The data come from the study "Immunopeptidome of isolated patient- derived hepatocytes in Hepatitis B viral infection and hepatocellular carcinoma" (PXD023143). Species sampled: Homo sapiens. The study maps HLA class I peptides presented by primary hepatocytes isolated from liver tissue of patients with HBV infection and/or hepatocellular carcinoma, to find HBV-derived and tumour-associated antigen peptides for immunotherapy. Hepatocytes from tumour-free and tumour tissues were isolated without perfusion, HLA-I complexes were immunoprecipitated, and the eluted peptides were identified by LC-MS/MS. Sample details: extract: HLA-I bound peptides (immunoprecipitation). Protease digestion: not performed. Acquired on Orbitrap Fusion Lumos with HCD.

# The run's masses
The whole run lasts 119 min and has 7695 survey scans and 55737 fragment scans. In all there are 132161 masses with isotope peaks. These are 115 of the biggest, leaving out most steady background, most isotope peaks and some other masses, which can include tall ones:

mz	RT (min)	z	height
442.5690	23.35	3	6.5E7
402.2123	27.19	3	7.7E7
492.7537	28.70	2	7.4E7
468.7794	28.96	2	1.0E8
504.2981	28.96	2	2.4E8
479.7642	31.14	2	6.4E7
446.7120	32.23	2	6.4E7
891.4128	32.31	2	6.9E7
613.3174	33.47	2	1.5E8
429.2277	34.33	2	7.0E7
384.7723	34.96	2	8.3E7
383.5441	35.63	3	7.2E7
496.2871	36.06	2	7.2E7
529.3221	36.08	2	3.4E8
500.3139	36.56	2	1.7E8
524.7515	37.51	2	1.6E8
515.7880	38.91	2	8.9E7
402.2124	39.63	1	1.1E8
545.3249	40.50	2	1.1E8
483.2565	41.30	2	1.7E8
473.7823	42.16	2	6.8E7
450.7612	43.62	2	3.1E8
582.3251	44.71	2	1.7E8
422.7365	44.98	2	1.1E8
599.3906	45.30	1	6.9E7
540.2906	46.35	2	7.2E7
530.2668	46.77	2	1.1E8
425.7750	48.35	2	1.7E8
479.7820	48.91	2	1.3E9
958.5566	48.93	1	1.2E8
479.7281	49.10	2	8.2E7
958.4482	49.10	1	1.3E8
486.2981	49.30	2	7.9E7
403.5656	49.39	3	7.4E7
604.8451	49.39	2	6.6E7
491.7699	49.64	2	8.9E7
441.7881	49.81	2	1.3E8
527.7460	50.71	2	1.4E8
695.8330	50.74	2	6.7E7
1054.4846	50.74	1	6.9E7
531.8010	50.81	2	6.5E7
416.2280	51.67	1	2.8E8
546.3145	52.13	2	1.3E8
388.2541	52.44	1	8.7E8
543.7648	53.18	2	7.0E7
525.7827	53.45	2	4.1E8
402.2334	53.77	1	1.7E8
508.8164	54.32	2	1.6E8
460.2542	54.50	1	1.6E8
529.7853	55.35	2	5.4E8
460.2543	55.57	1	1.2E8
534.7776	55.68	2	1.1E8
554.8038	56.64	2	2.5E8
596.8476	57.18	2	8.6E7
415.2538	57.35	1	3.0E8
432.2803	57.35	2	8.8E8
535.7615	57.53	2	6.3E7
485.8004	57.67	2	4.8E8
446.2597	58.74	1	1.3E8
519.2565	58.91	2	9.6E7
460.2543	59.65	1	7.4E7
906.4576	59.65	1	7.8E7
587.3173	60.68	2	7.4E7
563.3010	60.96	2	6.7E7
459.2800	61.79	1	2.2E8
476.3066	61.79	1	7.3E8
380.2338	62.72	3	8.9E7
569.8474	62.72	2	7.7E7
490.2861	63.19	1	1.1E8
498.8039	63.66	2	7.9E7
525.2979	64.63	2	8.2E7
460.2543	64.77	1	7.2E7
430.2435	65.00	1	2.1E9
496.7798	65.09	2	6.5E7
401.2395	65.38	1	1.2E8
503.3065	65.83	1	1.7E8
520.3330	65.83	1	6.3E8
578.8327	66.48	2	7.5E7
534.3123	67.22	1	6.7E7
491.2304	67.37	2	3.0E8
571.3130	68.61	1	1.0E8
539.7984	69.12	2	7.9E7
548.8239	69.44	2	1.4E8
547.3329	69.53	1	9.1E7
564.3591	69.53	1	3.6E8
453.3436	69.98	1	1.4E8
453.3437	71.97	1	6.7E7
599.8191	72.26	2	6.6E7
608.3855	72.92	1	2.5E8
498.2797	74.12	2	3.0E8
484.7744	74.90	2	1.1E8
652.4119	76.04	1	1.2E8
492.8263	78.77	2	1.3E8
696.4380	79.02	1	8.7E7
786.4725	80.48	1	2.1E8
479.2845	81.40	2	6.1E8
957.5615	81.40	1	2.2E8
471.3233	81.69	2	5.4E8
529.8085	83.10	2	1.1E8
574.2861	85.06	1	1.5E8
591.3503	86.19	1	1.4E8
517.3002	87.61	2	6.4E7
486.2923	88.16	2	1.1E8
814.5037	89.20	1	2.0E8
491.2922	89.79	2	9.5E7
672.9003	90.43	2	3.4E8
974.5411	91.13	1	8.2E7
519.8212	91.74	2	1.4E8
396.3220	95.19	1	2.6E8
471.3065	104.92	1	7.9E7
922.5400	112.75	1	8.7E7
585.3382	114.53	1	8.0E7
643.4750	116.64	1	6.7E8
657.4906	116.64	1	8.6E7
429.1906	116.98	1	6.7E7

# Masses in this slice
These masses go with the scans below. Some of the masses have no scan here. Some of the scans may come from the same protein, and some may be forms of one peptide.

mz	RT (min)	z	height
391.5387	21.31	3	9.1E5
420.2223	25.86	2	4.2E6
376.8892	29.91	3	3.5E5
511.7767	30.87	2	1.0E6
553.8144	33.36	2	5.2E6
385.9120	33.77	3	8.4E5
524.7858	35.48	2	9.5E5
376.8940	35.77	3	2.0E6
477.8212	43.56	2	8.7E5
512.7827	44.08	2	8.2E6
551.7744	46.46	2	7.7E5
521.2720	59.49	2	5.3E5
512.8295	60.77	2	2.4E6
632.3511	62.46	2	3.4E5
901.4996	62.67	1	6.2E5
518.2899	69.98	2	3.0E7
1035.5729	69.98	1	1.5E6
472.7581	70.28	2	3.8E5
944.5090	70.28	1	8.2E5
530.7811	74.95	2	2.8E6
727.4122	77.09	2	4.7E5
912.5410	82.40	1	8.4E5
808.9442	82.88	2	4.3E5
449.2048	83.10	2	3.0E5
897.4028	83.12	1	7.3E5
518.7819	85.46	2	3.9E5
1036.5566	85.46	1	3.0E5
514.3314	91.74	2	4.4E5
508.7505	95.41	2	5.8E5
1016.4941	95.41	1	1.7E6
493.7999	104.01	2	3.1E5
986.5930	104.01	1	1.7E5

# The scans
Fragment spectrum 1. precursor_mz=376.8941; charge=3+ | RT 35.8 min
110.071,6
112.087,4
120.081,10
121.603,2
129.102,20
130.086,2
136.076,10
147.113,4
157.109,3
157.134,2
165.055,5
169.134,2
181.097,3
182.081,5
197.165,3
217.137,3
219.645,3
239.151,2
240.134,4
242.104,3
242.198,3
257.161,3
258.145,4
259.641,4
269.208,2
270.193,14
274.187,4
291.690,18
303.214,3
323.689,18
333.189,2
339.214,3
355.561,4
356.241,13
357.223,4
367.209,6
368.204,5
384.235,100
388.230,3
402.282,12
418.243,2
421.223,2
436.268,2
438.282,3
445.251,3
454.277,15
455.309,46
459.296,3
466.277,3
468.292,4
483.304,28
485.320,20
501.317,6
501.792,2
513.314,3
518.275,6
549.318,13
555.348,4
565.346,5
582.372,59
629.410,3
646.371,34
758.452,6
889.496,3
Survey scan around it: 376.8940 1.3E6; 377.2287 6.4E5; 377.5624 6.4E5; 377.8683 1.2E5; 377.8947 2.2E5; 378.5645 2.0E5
Matched peaks: 147.11 y1+ +K, 303.21 y2+ +R, 402.28 y3+ +V, 549.32 y4+ +M[Oxidation], 646.37 y5+ +P, 323.69 y5++, 270.19 b2+ +RI, 384.24 b3+ +N, 483.30 b4+ +V, 129.10 y1-H2O+, 130.09 y1-NH3+, 485.32 y4-CH4SO+, 582.37 y5-CH4SO+, 291.69 y5-CH4SO++, 367.21 b3-NH3+, 466.28 b4-NH3+, 242.20 a2+, 356.24 a3+, 455.31 a4+, 355.56 p-CH4SO+++, 112.09 imm R-NH3
Sequences that fit:
  RINVPM[Oxidation]VRK (0.99)
From: Rho GTPase-activating protein 7 (DLC1, Q96QB1)

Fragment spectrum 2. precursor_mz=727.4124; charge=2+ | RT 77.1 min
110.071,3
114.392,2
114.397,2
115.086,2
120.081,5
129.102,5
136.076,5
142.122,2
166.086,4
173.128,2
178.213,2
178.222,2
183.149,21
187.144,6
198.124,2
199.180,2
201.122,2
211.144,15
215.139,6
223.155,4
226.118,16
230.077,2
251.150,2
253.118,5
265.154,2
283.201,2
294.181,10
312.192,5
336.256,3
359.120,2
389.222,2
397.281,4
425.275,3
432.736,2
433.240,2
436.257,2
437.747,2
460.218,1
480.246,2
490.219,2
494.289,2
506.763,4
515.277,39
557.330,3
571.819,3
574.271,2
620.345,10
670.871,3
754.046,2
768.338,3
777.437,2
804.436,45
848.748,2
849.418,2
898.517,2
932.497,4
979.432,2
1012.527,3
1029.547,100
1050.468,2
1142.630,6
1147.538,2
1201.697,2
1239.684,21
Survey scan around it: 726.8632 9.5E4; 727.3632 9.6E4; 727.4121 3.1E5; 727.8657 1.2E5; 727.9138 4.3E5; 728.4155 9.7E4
Matched peaks: 166.09 y1+ +F, 253.12 y2+ +S, 804.44 y7+, 932.50 y8+ +Q, 1029.55 y9+ +P, 515.28 y9++, 1142.63 y10+ +L, 571.82 y10++, 1239.68 y11+ +P, 620.35 y11++, 670.87 y12++ +T, 215.14 b2+ +LT, 312.19 b3+ +P, 425.28 b4+ +L, 1201.70 b11+, 1012.53 y9-NH3+, 506.76 y9-NH3++, 294.18 b3-H2O+, 187.14 a2+, 397.28 a4+, 173.13 internal-LS-CO, 183.15 internal-PL-CO, 198.12 internal-PQ-CO, 201.12 internal-LS, 211.14 internal-PL, 226.12 internal-PQ, 436.26 internal-PLPQ, 120.08 imm F
Sequences that fit:
  LTPLPQPNRALSF (0.99)
From: Microsomal glutathione S-transferase 1 (MGST1, P10620)

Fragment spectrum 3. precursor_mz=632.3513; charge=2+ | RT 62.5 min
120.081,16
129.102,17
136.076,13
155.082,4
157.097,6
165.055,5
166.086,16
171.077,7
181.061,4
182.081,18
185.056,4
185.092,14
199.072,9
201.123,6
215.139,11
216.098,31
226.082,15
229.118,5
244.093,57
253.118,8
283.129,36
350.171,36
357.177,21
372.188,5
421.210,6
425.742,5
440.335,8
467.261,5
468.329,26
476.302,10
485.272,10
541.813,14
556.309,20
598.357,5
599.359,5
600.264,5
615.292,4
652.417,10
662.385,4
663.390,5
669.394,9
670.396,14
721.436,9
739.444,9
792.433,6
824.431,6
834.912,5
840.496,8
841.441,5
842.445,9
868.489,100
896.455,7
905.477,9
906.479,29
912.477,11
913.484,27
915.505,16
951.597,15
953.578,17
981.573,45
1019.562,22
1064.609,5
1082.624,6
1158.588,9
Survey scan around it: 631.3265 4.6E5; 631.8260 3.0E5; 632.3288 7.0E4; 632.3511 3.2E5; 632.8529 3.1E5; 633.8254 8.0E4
Matched peaks: 182.08 y1+ +Y, 283.13 y2+ +T, 468.33 b4+, 652.42 b6+ +PS, 739.44 b7+ +S, 868.49 b8+ +E, 981.57 b9+ +I, 1082.62 b10+ +T, 541.81 b10++, 721.44 b7-H2O+, 425.74 b8-H2O++, 1064.61 b10-H2O+, 440.34 a4+, 840.50 a8+, 953.58 a9+, 136.08 imm Y
Sequences that fit:
  RVIVPSSEITY (0.99)
From: Shieldin complex subunit 2 (SHLD2, Q86V20)
Probable co-eluting peptide: NEINEKIAPSF, charge 2, m/z 631.32; its peaks: 166.09 y1+, 244.09 b2+, 253.12 y2+, 350.17 y3+, 357.18 b3+, 421.21 y4+, 600.26 b5+, 662.39 y6+, 841.44 b7+, 905.48 y8+, 912.48 b8+

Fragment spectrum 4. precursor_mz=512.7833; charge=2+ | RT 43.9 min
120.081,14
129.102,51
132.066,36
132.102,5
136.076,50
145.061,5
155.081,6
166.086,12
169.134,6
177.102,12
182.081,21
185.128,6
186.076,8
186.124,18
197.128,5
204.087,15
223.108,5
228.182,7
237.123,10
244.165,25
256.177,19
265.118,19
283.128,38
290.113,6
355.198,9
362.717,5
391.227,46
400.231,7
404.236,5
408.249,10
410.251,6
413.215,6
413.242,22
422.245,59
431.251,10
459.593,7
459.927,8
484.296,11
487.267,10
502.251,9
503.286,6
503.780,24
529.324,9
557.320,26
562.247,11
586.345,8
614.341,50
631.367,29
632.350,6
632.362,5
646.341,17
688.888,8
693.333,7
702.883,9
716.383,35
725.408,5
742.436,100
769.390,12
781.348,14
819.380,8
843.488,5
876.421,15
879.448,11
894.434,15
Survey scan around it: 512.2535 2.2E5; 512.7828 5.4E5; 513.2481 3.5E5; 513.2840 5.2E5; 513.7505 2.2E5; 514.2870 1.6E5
Matched peaks: 182.08 y1+ +Y, 283.13 y2+ +T, 769.39 y7+, 256.18 b2+ +RV, 410.25 b4+ +PG, 557.32 b5+ +F, 614.34 b6+ +G, 742.44 b7+ +K, 843.49 b8+ +T, 422.25 b8++, 265.12 y2-H2O+, 725.41 b7-NH3+, 362.72 b7-H2O++, 413.24 b8-H2O++, 228.18 a2+, 529.32 a5+, 586.35 a6+, 503.78 p-H2O++, 155.08 internal-PG, 169.13 internal-VP-CO, 186.12 internal-GK, 197.13 internal-VP, 487.27 internal-PGFGK, 120.08 imm F, 136.08 imm Y
Sequences that fit:
  RVPGFGKTY (0.99)
From: Phosphatidylcholine-sterol acyltransferase (LCAT, P04180)

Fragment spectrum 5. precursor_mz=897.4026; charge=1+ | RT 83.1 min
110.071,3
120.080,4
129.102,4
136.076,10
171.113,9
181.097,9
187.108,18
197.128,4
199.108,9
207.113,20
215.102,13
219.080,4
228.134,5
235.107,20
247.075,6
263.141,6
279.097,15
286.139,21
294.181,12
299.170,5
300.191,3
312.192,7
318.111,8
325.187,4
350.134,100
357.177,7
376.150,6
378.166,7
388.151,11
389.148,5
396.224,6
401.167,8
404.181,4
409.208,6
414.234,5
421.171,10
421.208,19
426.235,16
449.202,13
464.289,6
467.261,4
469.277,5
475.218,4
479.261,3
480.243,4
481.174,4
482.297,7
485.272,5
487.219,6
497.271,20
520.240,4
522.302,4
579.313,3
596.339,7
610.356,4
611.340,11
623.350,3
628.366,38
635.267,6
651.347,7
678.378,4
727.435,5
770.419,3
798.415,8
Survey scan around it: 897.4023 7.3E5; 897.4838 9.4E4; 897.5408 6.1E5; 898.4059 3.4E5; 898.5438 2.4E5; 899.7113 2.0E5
Matched peaks: 263.14 y2+ +ML, 378.17 y3+ +D, 235.11 b2+ +AY, 350.13 b3+ +D, 449.20 b4+ +V, 520.24 b5+ +A, 635.27 b6+ +D, 207.11 a2+, 421.21 a4+, 286.14 internal-DVA, 318.11 internal-ADM, 401.17 internal-DVAD, 136.08 imm Y
Sequences that fit:
  AYDVADML (0.95)
From: Rho GTPase-activating protein 7 (DLC1, Q96QB1)

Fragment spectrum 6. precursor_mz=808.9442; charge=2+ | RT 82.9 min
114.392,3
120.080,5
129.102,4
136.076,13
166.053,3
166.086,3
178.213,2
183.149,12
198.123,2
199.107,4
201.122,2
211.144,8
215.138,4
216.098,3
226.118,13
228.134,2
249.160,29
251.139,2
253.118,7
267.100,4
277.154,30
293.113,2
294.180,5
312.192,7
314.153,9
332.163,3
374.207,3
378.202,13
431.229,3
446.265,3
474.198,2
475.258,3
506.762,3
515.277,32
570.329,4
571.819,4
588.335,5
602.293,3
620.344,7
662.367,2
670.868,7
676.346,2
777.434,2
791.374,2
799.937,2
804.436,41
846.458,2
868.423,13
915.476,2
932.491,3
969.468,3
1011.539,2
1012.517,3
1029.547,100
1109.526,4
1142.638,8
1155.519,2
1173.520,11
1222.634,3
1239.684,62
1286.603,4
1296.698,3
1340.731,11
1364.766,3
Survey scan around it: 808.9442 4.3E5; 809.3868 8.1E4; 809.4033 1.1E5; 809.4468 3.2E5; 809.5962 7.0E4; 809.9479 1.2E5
Relative to scan 2, the neutral mass is about 163.06 Da heavier. Recurring here: scan 2's y8+, y9+, y9++, y10+, y10++, y11+, y11++ and y12++. Moved by the same mass: scan 2's b2+ to 378.20 (b3+ here), b3+ to 475.26 (b4+ here), b4+ to 588.34 (b5+ here), b11+ to 1364.77 (b12+ here).
Matched peaks: 166.09 y1+ +F, 253.12 y2+ +S, 804.44 y7+, 932.49 y8+ +Q, 1029.55 y9+ +P, 515.28 y9++, 1142.64 y10+ +L, 571.82 y10++, 1239.68 y11+ +P, 620.34 y11++, 1340.73 y12+ +T, 670.87 y12++, 277.15 b2+ +YL, 378.20 b3+ +T, 475.26 b4+ +P, 588.34 b5+ +L, 1364.77 b12+, 1011.54 y9-H2O+, 1012.52 y9-NH3+, 506.76 y9-NH3++, 570.33 b5-H2O+, 249.16 a2+, 799.94 p-H2O++, 183.15 internal-PL-CO, 198.12 internal-PQ-CO, 199.11 internal-TP, 201.12 internal-LS, 211.14 internal-PL, 215.14 internal-LT, 226.12 internal-PQ, 294.18 internal-LTP-H2O, 312.19 internal-LTP, 120.08 imm F, 136.08 imm Y
Sequences that fit:
  YLTPLPQPNRALSF (0.99)
From: Microsomal glutathione S-transferase 1 (MGST1, P10620)

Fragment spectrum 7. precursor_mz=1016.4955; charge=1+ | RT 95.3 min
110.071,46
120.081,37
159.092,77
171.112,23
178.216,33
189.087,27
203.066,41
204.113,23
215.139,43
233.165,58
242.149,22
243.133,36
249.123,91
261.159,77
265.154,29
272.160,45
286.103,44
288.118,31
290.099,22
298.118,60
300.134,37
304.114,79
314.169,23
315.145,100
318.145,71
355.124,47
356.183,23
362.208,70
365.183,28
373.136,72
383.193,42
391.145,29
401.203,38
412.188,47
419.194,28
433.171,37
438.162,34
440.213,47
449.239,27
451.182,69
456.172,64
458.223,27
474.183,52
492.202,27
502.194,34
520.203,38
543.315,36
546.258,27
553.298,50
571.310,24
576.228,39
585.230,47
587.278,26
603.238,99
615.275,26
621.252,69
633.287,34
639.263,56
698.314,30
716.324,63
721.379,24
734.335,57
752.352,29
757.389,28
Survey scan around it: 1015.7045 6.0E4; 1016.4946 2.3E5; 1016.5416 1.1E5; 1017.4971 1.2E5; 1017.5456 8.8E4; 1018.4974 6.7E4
Matched peaks: 265.15 y2+ +VF, 189.09 b2+ +TS, 304.11 b3+ +D, 391.15 b4+ +S, 492.20 b5+ +T, 639.26 b6+ +F, 752.35 b7+ +L, 373.14 b4-H2O+, 474.18 b5-H2O+, 621.25 b6-H2O+, 734.34 b7-H2O+, 120.08 imm F
Sequences that fit:
  TSDSTFLVF (0.99)
From: Caspase-1 (CASP1, P29466)

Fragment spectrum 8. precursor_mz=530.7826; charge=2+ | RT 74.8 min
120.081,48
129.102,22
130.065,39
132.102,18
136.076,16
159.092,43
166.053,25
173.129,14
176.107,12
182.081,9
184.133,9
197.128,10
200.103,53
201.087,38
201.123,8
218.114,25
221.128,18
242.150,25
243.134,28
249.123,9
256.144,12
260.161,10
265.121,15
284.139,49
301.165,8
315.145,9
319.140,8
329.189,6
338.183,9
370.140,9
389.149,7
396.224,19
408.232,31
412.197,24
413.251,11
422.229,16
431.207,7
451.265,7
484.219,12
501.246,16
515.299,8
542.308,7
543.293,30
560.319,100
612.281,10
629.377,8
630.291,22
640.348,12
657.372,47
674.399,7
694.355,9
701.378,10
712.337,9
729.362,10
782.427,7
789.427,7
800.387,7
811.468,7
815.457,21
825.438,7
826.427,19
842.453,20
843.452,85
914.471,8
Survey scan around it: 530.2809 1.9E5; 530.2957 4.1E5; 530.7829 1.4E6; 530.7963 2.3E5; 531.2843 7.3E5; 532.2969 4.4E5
Matched peaks: 218.11 y2+ +QA, 501.25 y4+ +PW, 413.25 b4+, 560.32 b5+ +F, 657.37 b6+ +P, 329.19 b6++, 843.45 b7+ +W, 422.23 b7++, 200.10 y2-H2O+, 201.09 y2-NH3+, 484.22 y4-NH3+, 396.22 b4-NH3+, 542.31 b5-H2O+, 543.29 b5-NH3+, 640.35 b6-NH3+, 825.44 b7-H2O+, 826.43 b7-NH3+, 629.38 a6+, 815.46 a7+, 256.14 internal-PW-CO, 284.14 internal-PW, 315.15 internal-WQ, 319.14 internal-GNF, 412.20 internal-PWQ, 431.21 internal-FPW, 120.08 imm F, 159.09 imm W
Sequences that fit:
  KLGNFPWQA (0.99)
From: Complement C1r subcomponent-like protein (C1RL, Q9NZP8)

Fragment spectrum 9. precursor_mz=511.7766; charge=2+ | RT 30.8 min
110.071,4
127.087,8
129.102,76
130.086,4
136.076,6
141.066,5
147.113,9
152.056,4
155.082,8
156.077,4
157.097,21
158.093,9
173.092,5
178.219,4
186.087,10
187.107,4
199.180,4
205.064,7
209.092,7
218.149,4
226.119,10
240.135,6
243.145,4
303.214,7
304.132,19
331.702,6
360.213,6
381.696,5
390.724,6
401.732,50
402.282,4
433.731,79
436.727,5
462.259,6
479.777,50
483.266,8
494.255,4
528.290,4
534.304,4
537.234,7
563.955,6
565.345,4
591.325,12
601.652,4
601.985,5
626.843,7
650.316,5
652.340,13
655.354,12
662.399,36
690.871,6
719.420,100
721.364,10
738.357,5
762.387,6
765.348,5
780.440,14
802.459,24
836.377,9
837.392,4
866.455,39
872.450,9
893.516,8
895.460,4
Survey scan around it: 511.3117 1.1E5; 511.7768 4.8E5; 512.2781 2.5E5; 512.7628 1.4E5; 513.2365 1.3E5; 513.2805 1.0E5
Matched peaks: 147.11 y1+ +K, 303.21 y2+ +R, 402.28 y3+ +V, 565.35 y4+ +Y, 662.40 y5+ +P, 331.70 y5++, 719.42 y6+ +G, 360.21 y6++, 866.46 y7+ +M[Oxidation], 433.73 y7++, 483.27 y8++ +V, 157.10 b2+ +GV, 304.13 b3+ +M[Oxidation], 130.09 y1-NH3+, 802.46 y7-CH4SO+, 401.73 y7-CH4SO++, 240.14 b3-CH4SO+, 129.10 a2+, 479.78 p-CH4SO++, 127.09 internal-GP-CO, 155.08 internal-GP, 205.06 internal-M[Oxidation]G, 136.08 imm Y
Sequences that fit:
  GVM[Oxidation]GPYVRK (0.99)
From: Phosphoglucomutase-like protein 5 (PGM5, Q15124)

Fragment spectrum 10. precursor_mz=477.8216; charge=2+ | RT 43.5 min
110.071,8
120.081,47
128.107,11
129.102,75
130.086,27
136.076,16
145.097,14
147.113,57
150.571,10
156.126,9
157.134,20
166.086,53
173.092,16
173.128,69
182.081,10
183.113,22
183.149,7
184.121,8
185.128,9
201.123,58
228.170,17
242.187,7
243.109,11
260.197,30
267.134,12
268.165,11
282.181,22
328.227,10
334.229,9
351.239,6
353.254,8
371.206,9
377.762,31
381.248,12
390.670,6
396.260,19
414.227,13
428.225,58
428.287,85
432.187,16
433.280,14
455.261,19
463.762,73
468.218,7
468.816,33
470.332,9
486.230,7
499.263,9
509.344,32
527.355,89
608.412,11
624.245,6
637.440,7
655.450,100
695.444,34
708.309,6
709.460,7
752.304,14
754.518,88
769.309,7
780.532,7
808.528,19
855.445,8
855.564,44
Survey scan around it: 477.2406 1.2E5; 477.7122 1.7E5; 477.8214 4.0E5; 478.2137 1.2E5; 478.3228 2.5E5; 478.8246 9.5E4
Matched peaks: 147.11 y1+ +K, 260.20 y2+ +L, 470.33 y4+ +PI, 527.36 y5+ +G, 655.45 y6+ +K, 328.23 y6++, 754.52 y7+ +V, 377.76 y7++, 855.56 y8+ +T, 201.12 b2+ +VT, 428.29 b4+ +VK, 695.44 b7+ +GPI, 808.53 b8+ +L, 129.10 y1-H2O+, 130.09 y1-NH3+, 242.19 y2-H2O+, 183.11 b2-H2O+, 282.18 b3-H2O+, 173.13 a2+, 780.53 a8+, 468.82 p-H2O++, 228.17 internal-VK, 268.17 internal-GPI, 381.25 internal-GPIL, 396.26 internal-KGPI
Sequences that fit:
  VTVKGPILK (0.99)
From: Obscurin-like protein 1 (OBSL1, O75147)

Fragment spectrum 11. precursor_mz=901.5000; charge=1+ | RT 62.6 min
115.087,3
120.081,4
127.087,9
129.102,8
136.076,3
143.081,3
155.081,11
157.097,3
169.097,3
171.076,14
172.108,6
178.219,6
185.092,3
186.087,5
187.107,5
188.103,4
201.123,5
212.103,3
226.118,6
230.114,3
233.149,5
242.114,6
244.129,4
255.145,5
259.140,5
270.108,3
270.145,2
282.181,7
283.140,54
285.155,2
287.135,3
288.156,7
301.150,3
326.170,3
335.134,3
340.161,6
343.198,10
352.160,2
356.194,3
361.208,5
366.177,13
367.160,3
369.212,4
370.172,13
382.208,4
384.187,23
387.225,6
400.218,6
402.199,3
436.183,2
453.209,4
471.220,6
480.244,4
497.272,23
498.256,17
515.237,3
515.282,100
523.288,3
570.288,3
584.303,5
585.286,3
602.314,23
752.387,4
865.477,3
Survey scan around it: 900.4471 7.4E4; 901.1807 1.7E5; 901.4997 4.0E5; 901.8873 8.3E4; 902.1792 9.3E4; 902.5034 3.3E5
Matched peaks: 233.15 y2+ +TL, 361.21 y3+ +Q, 515.28 y5+ +PG, 602.31 y6+ +S, 187.11 b2+ +VS, 387.23 b4+ +IS, 343.20 y3-H2O+, 400.22 y4-H2O+, 497.27 y5-H2O+, 498.26 y5-NH3+, 584.30 y6-H2O+, 585.29 y6-NH3+, 369.21 b4-H2O+, 523.29 b6-H2O+, 752.39 b8-H2O+, 242.11 internal-SPG, 270.15 internal-SIS-H2O, 283.14 internal-PGQ, 287.14 internal-GQT, 288.16 internal-SIS, 370.17 internal-SPGQ, 384.19 internal-PGQT
Sequences that fit:
  VSISPGQTL (0.99)
From: Bile salt export pump (ABCB11, O95342)

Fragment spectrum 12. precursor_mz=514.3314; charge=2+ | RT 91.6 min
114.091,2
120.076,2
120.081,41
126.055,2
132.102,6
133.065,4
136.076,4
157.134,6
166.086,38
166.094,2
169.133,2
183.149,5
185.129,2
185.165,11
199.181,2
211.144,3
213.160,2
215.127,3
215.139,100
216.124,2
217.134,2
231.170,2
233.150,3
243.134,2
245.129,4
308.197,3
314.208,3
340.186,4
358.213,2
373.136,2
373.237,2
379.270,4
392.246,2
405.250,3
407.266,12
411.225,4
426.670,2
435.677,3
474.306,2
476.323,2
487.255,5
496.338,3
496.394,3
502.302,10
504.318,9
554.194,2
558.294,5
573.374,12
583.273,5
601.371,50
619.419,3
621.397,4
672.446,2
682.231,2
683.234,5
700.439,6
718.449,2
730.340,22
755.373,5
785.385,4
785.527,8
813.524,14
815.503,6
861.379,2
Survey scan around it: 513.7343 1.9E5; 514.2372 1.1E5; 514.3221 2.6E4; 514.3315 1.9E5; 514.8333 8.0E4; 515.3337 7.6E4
Matched peaks: 215.14 y2+ +PV, 314.21 y3+ +V, 621.40 y6+ +PPL, 718.45 y7+ +P, 815.50 y8+ +P, 213.16 b2+ +VL, 407.27 b4+ +PP, 504.32 b5+ +P, 601.37 b6+ +P, 813.52 b8+ +LV, 185.17 a2+, 379.27 a4+, 476.32 a5+, 573.37 a6+, 785.53 a8+, 183.15 internal-LP-CO, 211.14 internal-LP, 308.20 internal-LPP, 405.25 internal-LPPP, 502.30 internal-PPPPL
Sequences that fit:
  VLPPPPLVPV (0.99)
From: Angiopoietin-related protein 6 (ANGPTL6, Q8NI99)

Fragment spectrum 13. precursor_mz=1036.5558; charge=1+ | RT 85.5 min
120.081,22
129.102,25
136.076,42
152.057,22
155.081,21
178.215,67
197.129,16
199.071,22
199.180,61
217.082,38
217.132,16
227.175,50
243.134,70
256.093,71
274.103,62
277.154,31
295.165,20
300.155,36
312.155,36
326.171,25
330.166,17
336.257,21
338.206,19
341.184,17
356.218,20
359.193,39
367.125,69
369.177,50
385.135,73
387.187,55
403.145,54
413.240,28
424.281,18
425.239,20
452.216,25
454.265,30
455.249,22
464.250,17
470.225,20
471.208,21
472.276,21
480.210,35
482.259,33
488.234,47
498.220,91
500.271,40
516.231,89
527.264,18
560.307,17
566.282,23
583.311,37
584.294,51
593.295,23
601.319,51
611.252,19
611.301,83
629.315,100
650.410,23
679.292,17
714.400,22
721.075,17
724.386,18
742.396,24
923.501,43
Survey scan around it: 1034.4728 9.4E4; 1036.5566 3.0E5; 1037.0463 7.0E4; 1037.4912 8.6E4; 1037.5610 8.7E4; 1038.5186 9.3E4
Matched peaks: 295.17 y2+ +YL, 227.18 b2+ +LL, 356.22 b3+ +E, 413.24 b4+ +G, 500.27 b5+ +S, 629.32 b6+ +E, 742.40 b7+ +I, 277.15 y2-H2O+, 482.26 b5-H2O+, 611.30 b6-H2O+, 724.39 b7-H2O+, 199.18 a2+, 472.28 a5+, 601.32 a6+, 714.40 a7+, 256.09 internal-EGS-H2O, 274.10 internal-EGS, 300.16 internal-LEG, 312.16 internal-SEI-H2O, 330.17 internal-SEI, 387.19 internal-LEGS, 403.15 internal-EGSE, 136.08 imm Y
Sequences that fit:
  LLEGSEIYL (0.99)
From: Vacuolar ATPase assembly protein VMA12 (VMA12, Q8N511)

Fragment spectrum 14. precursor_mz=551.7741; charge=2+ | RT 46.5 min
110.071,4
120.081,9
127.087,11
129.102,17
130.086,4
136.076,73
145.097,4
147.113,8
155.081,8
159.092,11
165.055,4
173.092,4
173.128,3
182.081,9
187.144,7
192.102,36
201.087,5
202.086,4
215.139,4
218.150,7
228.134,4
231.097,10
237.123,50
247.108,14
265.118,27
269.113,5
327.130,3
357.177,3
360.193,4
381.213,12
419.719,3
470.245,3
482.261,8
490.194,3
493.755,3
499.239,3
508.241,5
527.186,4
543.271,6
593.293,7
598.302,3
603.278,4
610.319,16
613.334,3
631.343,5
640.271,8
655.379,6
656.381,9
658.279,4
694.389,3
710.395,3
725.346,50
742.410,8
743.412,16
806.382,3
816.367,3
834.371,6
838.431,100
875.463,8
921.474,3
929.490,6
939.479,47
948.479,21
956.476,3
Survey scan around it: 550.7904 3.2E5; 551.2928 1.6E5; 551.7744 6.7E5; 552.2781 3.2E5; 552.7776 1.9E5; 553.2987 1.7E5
Matched peaks: 147.11 y1+ +K, 218.15 y2+ +A, 381.21 y3+ +Y, 482.26 y4+ +T, 610.32 y5+ +Q, 725.35 y6+ +D, 838.43 y7+ +L, 419.72 y7++, 939.48 y8+ +T, 470.25 y8++, 265.12 b2+ +YT, 129.10 y1-H2O+, 130.09 y1-NH3+, 593.29 y5-NH3+, 921.47 y8-H2O+, 247.11 b2-H2O+, 360.19 b3-H2O+, 603.28 b5-H2O+, 237.12 a2+, 187.14 internal-TL-CO, 215.14 internal-TL, 357.18 internal-LDQ, 136.08 imm Y
Sequences that fit:
  YTLDQTYAK (0.99)
From: Cytochrome c oxidase subunit 1 (MT-CO1, P00395)

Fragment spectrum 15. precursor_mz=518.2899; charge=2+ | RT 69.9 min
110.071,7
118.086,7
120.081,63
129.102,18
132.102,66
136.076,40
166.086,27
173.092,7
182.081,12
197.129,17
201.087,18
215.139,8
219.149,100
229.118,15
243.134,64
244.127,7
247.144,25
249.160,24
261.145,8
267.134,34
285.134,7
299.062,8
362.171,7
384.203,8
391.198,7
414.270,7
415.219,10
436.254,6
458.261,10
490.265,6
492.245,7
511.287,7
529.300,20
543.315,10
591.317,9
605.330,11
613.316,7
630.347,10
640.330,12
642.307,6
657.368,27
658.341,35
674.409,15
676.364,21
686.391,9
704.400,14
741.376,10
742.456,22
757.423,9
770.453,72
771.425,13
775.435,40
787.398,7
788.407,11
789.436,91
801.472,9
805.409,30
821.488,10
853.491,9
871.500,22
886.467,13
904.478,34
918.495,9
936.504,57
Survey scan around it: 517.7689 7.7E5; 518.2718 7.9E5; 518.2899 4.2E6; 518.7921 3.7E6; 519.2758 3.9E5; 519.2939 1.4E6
Matched peaks: 132.10 y1+ +L, 261.15 y2+ +E, 674.41 y6+, 789.44 y7+ +D, 936.50 y8+ +F, 247.14 b2+ +VF, 362.17 b3+ +D, 490.27 b4+ +K, 591.32 b5+ +T, 704.40 b6+ +L, 775.44 b7+ +A, 904.48 b8+ +E, 243.13 y2-H2O+, 771.43 y7-H2O+, 918.50 y8-H2O+, 686.39 b6-H2O+, 757.42 b7-H2O+, 886.47 b8-H2O+, 219.15 a2+, 173.09 internal-AE-CO, 197.13 internal-TL-H2O, 201.09 internal-AE, 215.14 internal-TL, 244.13 internal-DK, 391.20 internal-FDK, 414.27 internal-KTLA, 415.22 internal-TLAE, 458.26 internal-DKTL, 492.25 internal-FDKT, 120.08 imm F
Sequences that fit:
  VFDKTLAEL (0.99)
From: Activating transcription factor 7-interacting protein 1 (ATF7IP, Q6VMQ6)

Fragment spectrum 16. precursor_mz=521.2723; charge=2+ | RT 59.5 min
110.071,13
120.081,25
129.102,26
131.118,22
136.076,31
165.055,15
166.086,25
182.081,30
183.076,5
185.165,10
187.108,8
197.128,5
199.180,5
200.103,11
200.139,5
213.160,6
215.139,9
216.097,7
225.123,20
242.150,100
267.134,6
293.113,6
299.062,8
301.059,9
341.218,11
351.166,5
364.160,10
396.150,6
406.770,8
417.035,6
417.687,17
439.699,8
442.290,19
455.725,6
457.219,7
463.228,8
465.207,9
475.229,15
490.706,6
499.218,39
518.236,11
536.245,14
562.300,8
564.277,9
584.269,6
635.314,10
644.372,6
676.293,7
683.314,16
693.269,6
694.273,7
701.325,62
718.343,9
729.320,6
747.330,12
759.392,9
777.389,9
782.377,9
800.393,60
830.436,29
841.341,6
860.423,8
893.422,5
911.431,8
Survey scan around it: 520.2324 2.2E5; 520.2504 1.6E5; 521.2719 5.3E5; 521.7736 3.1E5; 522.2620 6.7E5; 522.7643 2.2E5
Matched peaks: 166.09 y1+ +F, 475.23 y4+ +HTA, 701.33 y6+ +PE, 351.17 y6++, 800.39 y7+ +V, 242.15 b2+ +LQ, 341.22 b3+ +V, 457.22 y4-H2O+, 683.31 y6-H2O+, 782.38 y7-H2O+, 911.43 y8-NH3+, 455.73 y8-H2O++, 225.12 b2-NH3+, 197.13 internal-VP, 364.16 internal-PEH, 463.23 internal-VPEH, 465.21 internal-PEHT, 536.25 internal-PEHTA, 110.07 imm H, 120.08 imm F
Sequences that fit:
  LQVPEHTAF (0.98)
From: Protocadherin-16 (DCHS1, Q96JQ0)

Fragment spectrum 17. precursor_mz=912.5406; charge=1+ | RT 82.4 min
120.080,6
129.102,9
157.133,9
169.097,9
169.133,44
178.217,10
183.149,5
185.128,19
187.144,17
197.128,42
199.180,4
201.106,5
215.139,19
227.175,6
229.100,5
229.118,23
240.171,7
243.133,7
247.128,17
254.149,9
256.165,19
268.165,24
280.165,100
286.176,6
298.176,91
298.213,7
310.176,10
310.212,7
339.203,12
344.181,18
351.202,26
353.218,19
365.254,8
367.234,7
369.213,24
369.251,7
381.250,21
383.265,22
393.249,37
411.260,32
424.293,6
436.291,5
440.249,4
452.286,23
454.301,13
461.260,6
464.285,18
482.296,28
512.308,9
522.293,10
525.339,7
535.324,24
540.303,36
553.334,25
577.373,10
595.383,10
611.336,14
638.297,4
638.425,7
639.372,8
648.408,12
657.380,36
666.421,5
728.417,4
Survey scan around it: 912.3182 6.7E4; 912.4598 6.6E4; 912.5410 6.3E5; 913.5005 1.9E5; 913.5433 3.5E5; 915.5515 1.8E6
Matched peaks: 247.13 y2+ +EV, 461.26 y4+ +TI, 657.38 y6+ +PV, 728.42 y7+ +A, 185.13 b2+ +AL, 256.17 b3+ +A, 353.22 b4+ +P, 452.29 b5+ +V, 553.33 b6+ +T, 666.42 b7+ +I, 229.12 y2-H2O+, 639.37 y6-H2O+, 535.32 b6-H2O+, 648.41 b7-H2O+, 157.13 a2+, 424.29 a5+, 525.34 a6+, 638.43 a7+, 268.17 internal-APV, 280.17 internal-PVT-H2O, 298.18 internal-PVT, 344.18 internal-TIE, 369.21 internal-APVT, 381.25 internal-LAPV, 411.26 internal-PVTI, 540.30 internal-PVTIE
Sequences that fit:
  ALAPVTIEV (0.99)
From: Protocadherin-16 (DCHS1, Q96JQ0)

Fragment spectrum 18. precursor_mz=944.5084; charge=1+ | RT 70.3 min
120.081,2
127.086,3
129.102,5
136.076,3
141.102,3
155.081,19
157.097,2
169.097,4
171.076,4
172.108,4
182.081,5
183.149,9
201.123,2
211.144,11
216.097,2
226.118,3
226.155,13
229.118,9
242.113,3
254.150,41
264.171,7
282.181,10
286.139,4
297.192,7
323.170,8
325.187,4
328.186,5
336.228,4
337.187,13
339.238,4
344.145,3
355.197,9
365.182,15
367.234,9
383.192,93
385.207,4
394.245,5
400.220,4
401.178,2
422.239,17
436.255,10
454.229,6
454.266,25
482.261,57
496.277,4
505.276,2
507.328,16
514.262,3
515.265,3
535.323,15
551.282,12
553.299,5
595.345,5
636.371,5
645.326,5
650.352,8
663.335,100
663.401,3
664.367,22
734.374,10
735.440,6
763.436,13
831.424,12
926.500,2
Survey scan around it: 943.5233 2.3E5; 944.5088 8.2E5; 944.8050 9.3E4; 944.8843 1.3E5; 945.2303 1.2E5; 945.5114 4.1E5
Matched peaks: 182.08 y1+ +Y, 663.34 y6+, 734.37 y7+ +A, 831.42 y8+ +P, 211.14 b2+ +LP, 282.18 b3+ +A, 436.26 b5+ +PG, 535.32 b6+ +V, 664.37 b7+ +E, 763.44 b8+ +V, 645.33 y6-H2O+, 183.15 a2+, 507.33 a6+, 636.37 a7+, 735.44 a8+, 926.50 p-H2O+, 226.12 internal-APG, 254.15 internal-PGV, 286.14 internal-GVE, 323.17 internal-PAPG, 325.19 internal-APGV, 328.19 internal-VEV, 383.19 internal-PGVE, 385.21 internal-GVEV, 422.24 internal-PAPGV, 482.26 internal-PGVEV, 551.28 internal-PAPGVE, 136.08 imm Y
Sequences that fit:
  LPAPGVEVY (0.99)
From: Phosphatidylcholine-sterol acyltransferase (LCAT, P04180)

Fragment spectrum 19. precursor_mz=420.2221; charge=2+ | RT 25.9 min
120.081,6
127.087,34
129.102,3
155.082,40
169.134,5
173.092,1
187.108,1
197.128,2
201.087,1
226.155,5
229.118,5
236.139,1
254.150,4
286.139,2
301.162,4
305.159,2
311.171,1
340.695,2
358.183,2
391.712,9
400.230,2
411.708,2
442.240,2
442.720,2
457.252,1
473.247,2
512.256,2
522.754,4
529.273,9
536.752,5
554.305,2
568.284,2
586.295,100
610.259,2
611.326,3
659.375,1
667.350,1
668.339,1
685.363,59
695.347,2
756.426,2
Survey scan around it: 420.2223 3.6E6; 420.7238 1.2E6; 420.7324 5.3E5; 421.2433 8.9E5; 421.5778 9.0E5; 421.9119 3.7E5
Matched peaks: 187.11 y2+ +AP, 400.23 y4+ +RG, 529.27 y5+ +E, 586.30 y6+ +G, 685.36 y7+ +V, 391.71 y8++ +P, 155.08 b2+ +GP, 254.15 b3+ +V, 311.17 b4+ +G, 568.28 y6-H2O+, 667.35 y7-H2O+, 668.34 y7-NH3+, 236.14 b3-H2O+, 127.09 a2+, 226.16 a3+, 411.71 p-NH3++, 169.13 internal-PV-CO, 197.13 internal-PV, 286.14 internal-VGE, 442.24 internal-VGER
Sequences that fit:
  GPVGERGAP (0.95)
From: Collagen alpha-2(V) chain (COL5A2, P05997)

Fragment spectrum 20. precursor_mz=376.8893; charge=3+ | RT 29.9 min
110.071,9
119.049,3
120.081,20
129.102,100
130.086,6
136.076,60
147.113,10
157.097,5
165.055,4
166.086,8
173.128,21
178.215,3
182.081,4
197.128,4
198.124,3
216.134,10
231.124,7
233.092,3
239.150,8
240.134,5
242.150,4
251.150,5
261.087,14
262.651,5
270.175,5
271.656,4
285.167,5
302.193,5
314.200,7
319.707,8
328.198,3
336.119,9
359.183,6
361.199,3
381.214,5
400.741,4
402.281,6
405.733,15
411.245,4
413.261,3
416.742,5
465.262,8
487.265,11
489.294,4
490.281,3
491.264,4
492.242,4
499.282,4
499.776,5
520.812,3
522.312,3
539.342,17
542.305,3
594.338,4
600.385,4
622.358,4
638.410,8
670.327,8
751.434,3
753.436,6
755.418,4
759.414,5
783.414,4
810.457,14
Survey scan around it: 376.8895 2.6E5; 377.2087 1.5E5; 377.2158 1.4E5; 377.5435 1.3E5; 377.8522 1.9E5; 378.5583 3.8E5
Matched peaks: 166.09 y1+ +F, 381.21 y3+ +SK, 622.36 y5+ +LQ, 759.41 y6+ +H, 242.15 b2+ +IQ, 491.26 y4-H2O+, 492.24 y4-NH3+, 499.28 y8-H2O++, 499.78 y8-NH3++, 489.29 b4-H2O+, 490.28 b4-NH3+, 110.07 imm H, 120.08 imm F
Sequences that fit:
  IQKHLQSKF (0.90)
From: A-kinase anchor protein 8 (AKAP8, O43823)

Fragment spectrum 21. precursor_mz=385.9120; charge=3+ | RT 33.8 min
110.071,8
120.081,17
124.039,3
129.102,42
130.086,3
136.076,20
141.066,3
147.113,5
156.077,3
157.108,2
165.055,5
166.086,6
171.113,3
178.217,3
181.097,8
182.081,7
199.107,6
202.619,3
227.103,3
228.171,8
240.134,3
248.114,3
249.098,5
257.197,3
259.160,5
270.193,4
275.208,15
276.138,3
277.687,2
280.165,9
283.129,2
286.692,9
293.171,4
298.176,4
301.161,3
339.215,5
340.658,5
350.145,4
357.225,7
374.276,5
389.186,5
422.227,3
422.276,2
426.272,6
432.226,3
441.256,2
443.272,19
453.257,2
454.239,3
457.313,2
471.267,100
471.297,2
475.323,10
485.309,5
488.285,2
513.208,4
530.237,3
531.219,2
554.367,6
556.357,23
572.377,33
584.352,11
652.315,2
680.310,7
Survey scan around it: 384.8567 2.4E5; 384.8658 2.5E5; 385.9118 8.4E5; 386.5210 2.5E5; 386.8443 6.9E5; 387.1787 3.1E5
Matched peaks: 147.11 y1+ +K, 275.21 y2+ +K, 374.28 y3+ +V, 475.32 y4+ +T, 572.38 y5+ +P, 286.69 y5++, 270.19 b2+ +RI, 357.23 b3+ +S, 471.27 b4+ +N, 584.35 b5+ +L, 129.10 y1-H2O+, 130.09 y1-NH3+, 257.20 y2-H2O+, 457.31 y4-H2O+, 554.37 y5-H2O+, 277.69 y5-H2O++, 339.22 b3-H2O+, 453.26 b4-H2O+, 454.24 b4-NH3+, 443.27 a4+, 556.36 a5+, 171.11 internal-PT-CO, 181.10 internal-PT-H2O, 199.11 internal-PT, 228.17 internal-VK, 280.17 internal-PTV-H2O, 298.18 internal-PTV, 426.27 internal-PTVK
Sequences that fit:
  RISNLPTVKK (0.99)
From: Glutathione S-transferase A1 (GSTA1, P08263) (or a close relative)

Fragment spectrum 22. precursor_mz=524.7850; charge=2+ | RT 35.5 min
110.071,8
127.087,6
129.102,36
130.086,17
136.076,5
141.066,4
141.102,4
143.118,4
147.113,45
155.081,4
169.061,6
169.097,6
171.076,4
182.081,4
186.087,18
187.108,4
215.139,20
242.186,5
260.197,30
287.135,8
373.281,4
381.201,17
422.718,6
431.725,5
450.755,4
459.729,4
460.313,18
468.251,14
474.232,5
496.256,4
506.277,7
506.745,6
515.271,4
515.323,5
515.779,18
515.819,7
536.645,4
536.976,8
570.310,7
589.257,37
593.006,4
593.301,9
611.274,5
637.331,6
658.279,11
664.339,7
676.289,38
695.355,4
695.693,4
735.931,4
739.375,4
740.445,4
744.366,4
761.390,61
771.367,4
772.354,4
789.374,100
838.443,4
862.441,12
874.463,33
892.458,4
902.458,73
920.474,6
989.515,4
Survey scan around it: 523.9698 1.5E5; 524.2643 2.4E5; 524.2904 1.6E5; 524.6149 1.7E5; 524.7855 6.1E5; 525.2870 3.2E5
Matched peaks: 147.11 y1+ +K, 260.20 y2+ +L, 373.28 y3+ +L, 460.31 y4+ +S, 892.46 y8+, 474.23 b4+, 589.26 b5+ +D, 676.29 b6+ +S, 789.37 b7+ +L, 902.46 b8+ +L, 129.10 y1-H2O+, 130.09 y1-NH3+, 242.19 y2-H2O+, 658.28 b6-H2O+, 771.37 b7-H2O+, 772.35 b7-NH3+, 874.46 a8+, 515.78 p-H2O++
Sequences that fit:
  RTSEDSLLK (0.99)
From: Multimerin-1 (MMRN1, Q13201)

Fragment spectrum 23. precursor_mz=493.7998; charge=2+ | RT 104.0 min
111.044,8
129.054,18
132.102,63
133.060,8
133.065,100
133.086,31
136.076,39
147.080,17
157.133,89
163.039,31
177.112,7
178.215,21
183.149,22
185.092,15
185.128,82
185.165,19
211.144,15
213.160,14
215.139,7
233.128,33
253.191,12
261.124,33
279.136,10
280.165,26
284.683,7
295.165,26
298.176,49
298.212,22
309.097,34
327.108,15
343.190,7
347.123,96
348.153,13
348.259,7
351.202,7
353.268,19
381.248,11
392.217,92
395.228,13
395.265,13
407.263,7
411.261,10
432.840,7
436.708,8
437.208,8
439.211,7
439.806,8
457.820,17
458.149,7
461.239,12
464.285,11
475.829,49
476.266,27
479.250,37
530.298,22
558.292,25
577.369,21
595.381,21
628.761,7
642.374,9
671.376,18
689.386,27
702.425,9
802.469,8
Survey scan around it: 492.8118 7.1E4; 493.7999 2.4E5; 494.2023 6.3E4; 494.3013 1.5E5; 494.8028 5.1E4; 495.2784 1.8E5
Matched peaks: 132.10 y1+ +L, 295.17 y2+ +Y, 392.22 y3+ +P, 479.25 y4+ +S, 689.39 y6+ +PL, 802.47 y7+ +L, 185.13 b2+ +AL, 298.21 b3+ +L, 395.27 b4+ +P, 595.38 b6+ +LS, 461.24 y4-H2O+, 671.38 y6-H2O+, 577.37 b6-H2O+, 157.13 a2+, 280.17 internal-PLS-H2O, 298.18 internal-PLS, 348.15 internal-SPY, 395.23 internal-PLSP, 411.26 internal-LPLS, 558.29 internal-PLSPY, 136.08 imm Y
Sequences that fit:
  ALLPLSPYL (0.99)
From: V-set domain-containing T-cell activation inhibitor 1 (VTCN1, Q7Z7D3)

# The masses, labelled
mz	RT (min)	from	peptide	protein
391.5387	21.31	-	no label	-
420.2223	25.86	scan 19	GPVGERGAP	COL5A2
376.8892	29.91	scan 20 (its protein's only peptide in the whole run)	IQKHLQSKF	AKAP8 (rests on one peptide)
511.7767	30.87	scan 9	GVM[Oxidation]GPYVRK	PGM5
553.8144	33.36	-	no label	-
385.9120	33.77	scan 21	RISNLPTVKK	GSTA1 (or a close relative)
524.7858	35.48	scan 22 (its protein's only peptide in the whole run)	RTSEDSLLK	MMRN1 (rests on one peptide)
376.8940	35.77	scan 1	RINVPM[Oxidation]VRK	DLC1
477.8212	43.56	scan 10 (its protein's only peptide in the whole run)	VTVKGPILK	OBSL1 (rests on one peptide)
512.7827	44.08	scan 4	RVPGFGKTY	LCAT
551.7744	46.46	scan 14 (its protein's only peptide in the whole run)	YTLDQTYAK	MT-CO1 (rests on one peptide)
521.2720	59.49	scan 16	LQVPEHTAF	DCHS1
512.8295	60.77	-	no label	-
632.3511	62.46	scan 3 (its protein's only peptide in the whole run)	RVIVPSSEITY	SHLD2 (rests on one peptide)
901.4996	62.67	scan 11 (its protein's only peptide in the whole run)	VSISPGQTL	ABCB11 (rests on one peptide)
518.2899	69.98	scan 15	VFDKTLAEL	ATF7IP
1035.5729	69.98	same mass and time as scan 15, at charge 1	VFDKTLAEL	ATF7IP
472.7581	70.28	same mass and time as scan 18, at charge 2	LPAPGVEVY	LCAT
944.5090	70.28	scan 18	LPAPGVEVY	LCAT
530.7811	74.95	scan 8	KLGNFPWQA	C1RL
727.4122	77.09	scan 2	LTPLPQPNRALSF	MGST1
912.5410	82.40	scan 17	ALAPVTIEV	DCHS1
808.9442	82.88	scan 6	YLTPLPQPNRALSF	MGST1
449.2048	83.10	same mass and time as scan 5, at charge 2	AYDVADML	DLC1
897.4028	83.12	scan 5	AYDVADML	DLC1
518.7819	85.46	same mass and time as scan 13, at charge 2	LLEGSEIYL	VMA12
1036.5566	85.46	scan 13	LLEGSEIYL	VMA12
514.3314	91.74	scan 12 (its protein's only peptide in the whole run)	VLPPPPLVPV	ANGPTL6 (rests on one peptide)
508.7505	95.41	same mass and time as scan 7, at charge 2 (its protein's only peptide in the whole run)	TSDSTFLVF	CASP1 (rests on one peptide)
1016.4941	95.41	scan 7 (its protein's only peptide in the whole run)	TSDSTFLVF	CASP1 (rests on one peptide)
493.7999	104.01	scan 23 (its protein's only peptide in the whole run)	ALLPLSPYL	VTCN1 (rests on one peptide)
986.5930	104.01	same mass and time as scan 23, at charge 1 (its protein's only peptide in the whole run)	ALLPLSPYL	VTCN1 (rests on one peptide)

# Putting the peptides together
- Scans 1 and 5: 2 peptides of Rho GTPase-activating protein 7 (DLC1, Q96QB1). These scans cover residues 723-731 and 1143-1150 of its 1528 residues.
- Scans 2 and 6: 2 peptides of Microsomal glutathione S-transferase 1 (MGST1, P10620). These scans cover residues 121-134 of its 155 residues.
- Scans 4 and 18: 2 peptides of Phosphatidylcholine-sterol acyltransferase (LCAT, P04180). These scans cover residues 123-131 and 328-336 of its 440 residues.
- Scans 16 and 17: 2 peptides of Protocadherin-16 (DCHS1, Q96JQ0). These scans cover residues 150-158 and 2688-2696 of its 3298 residues.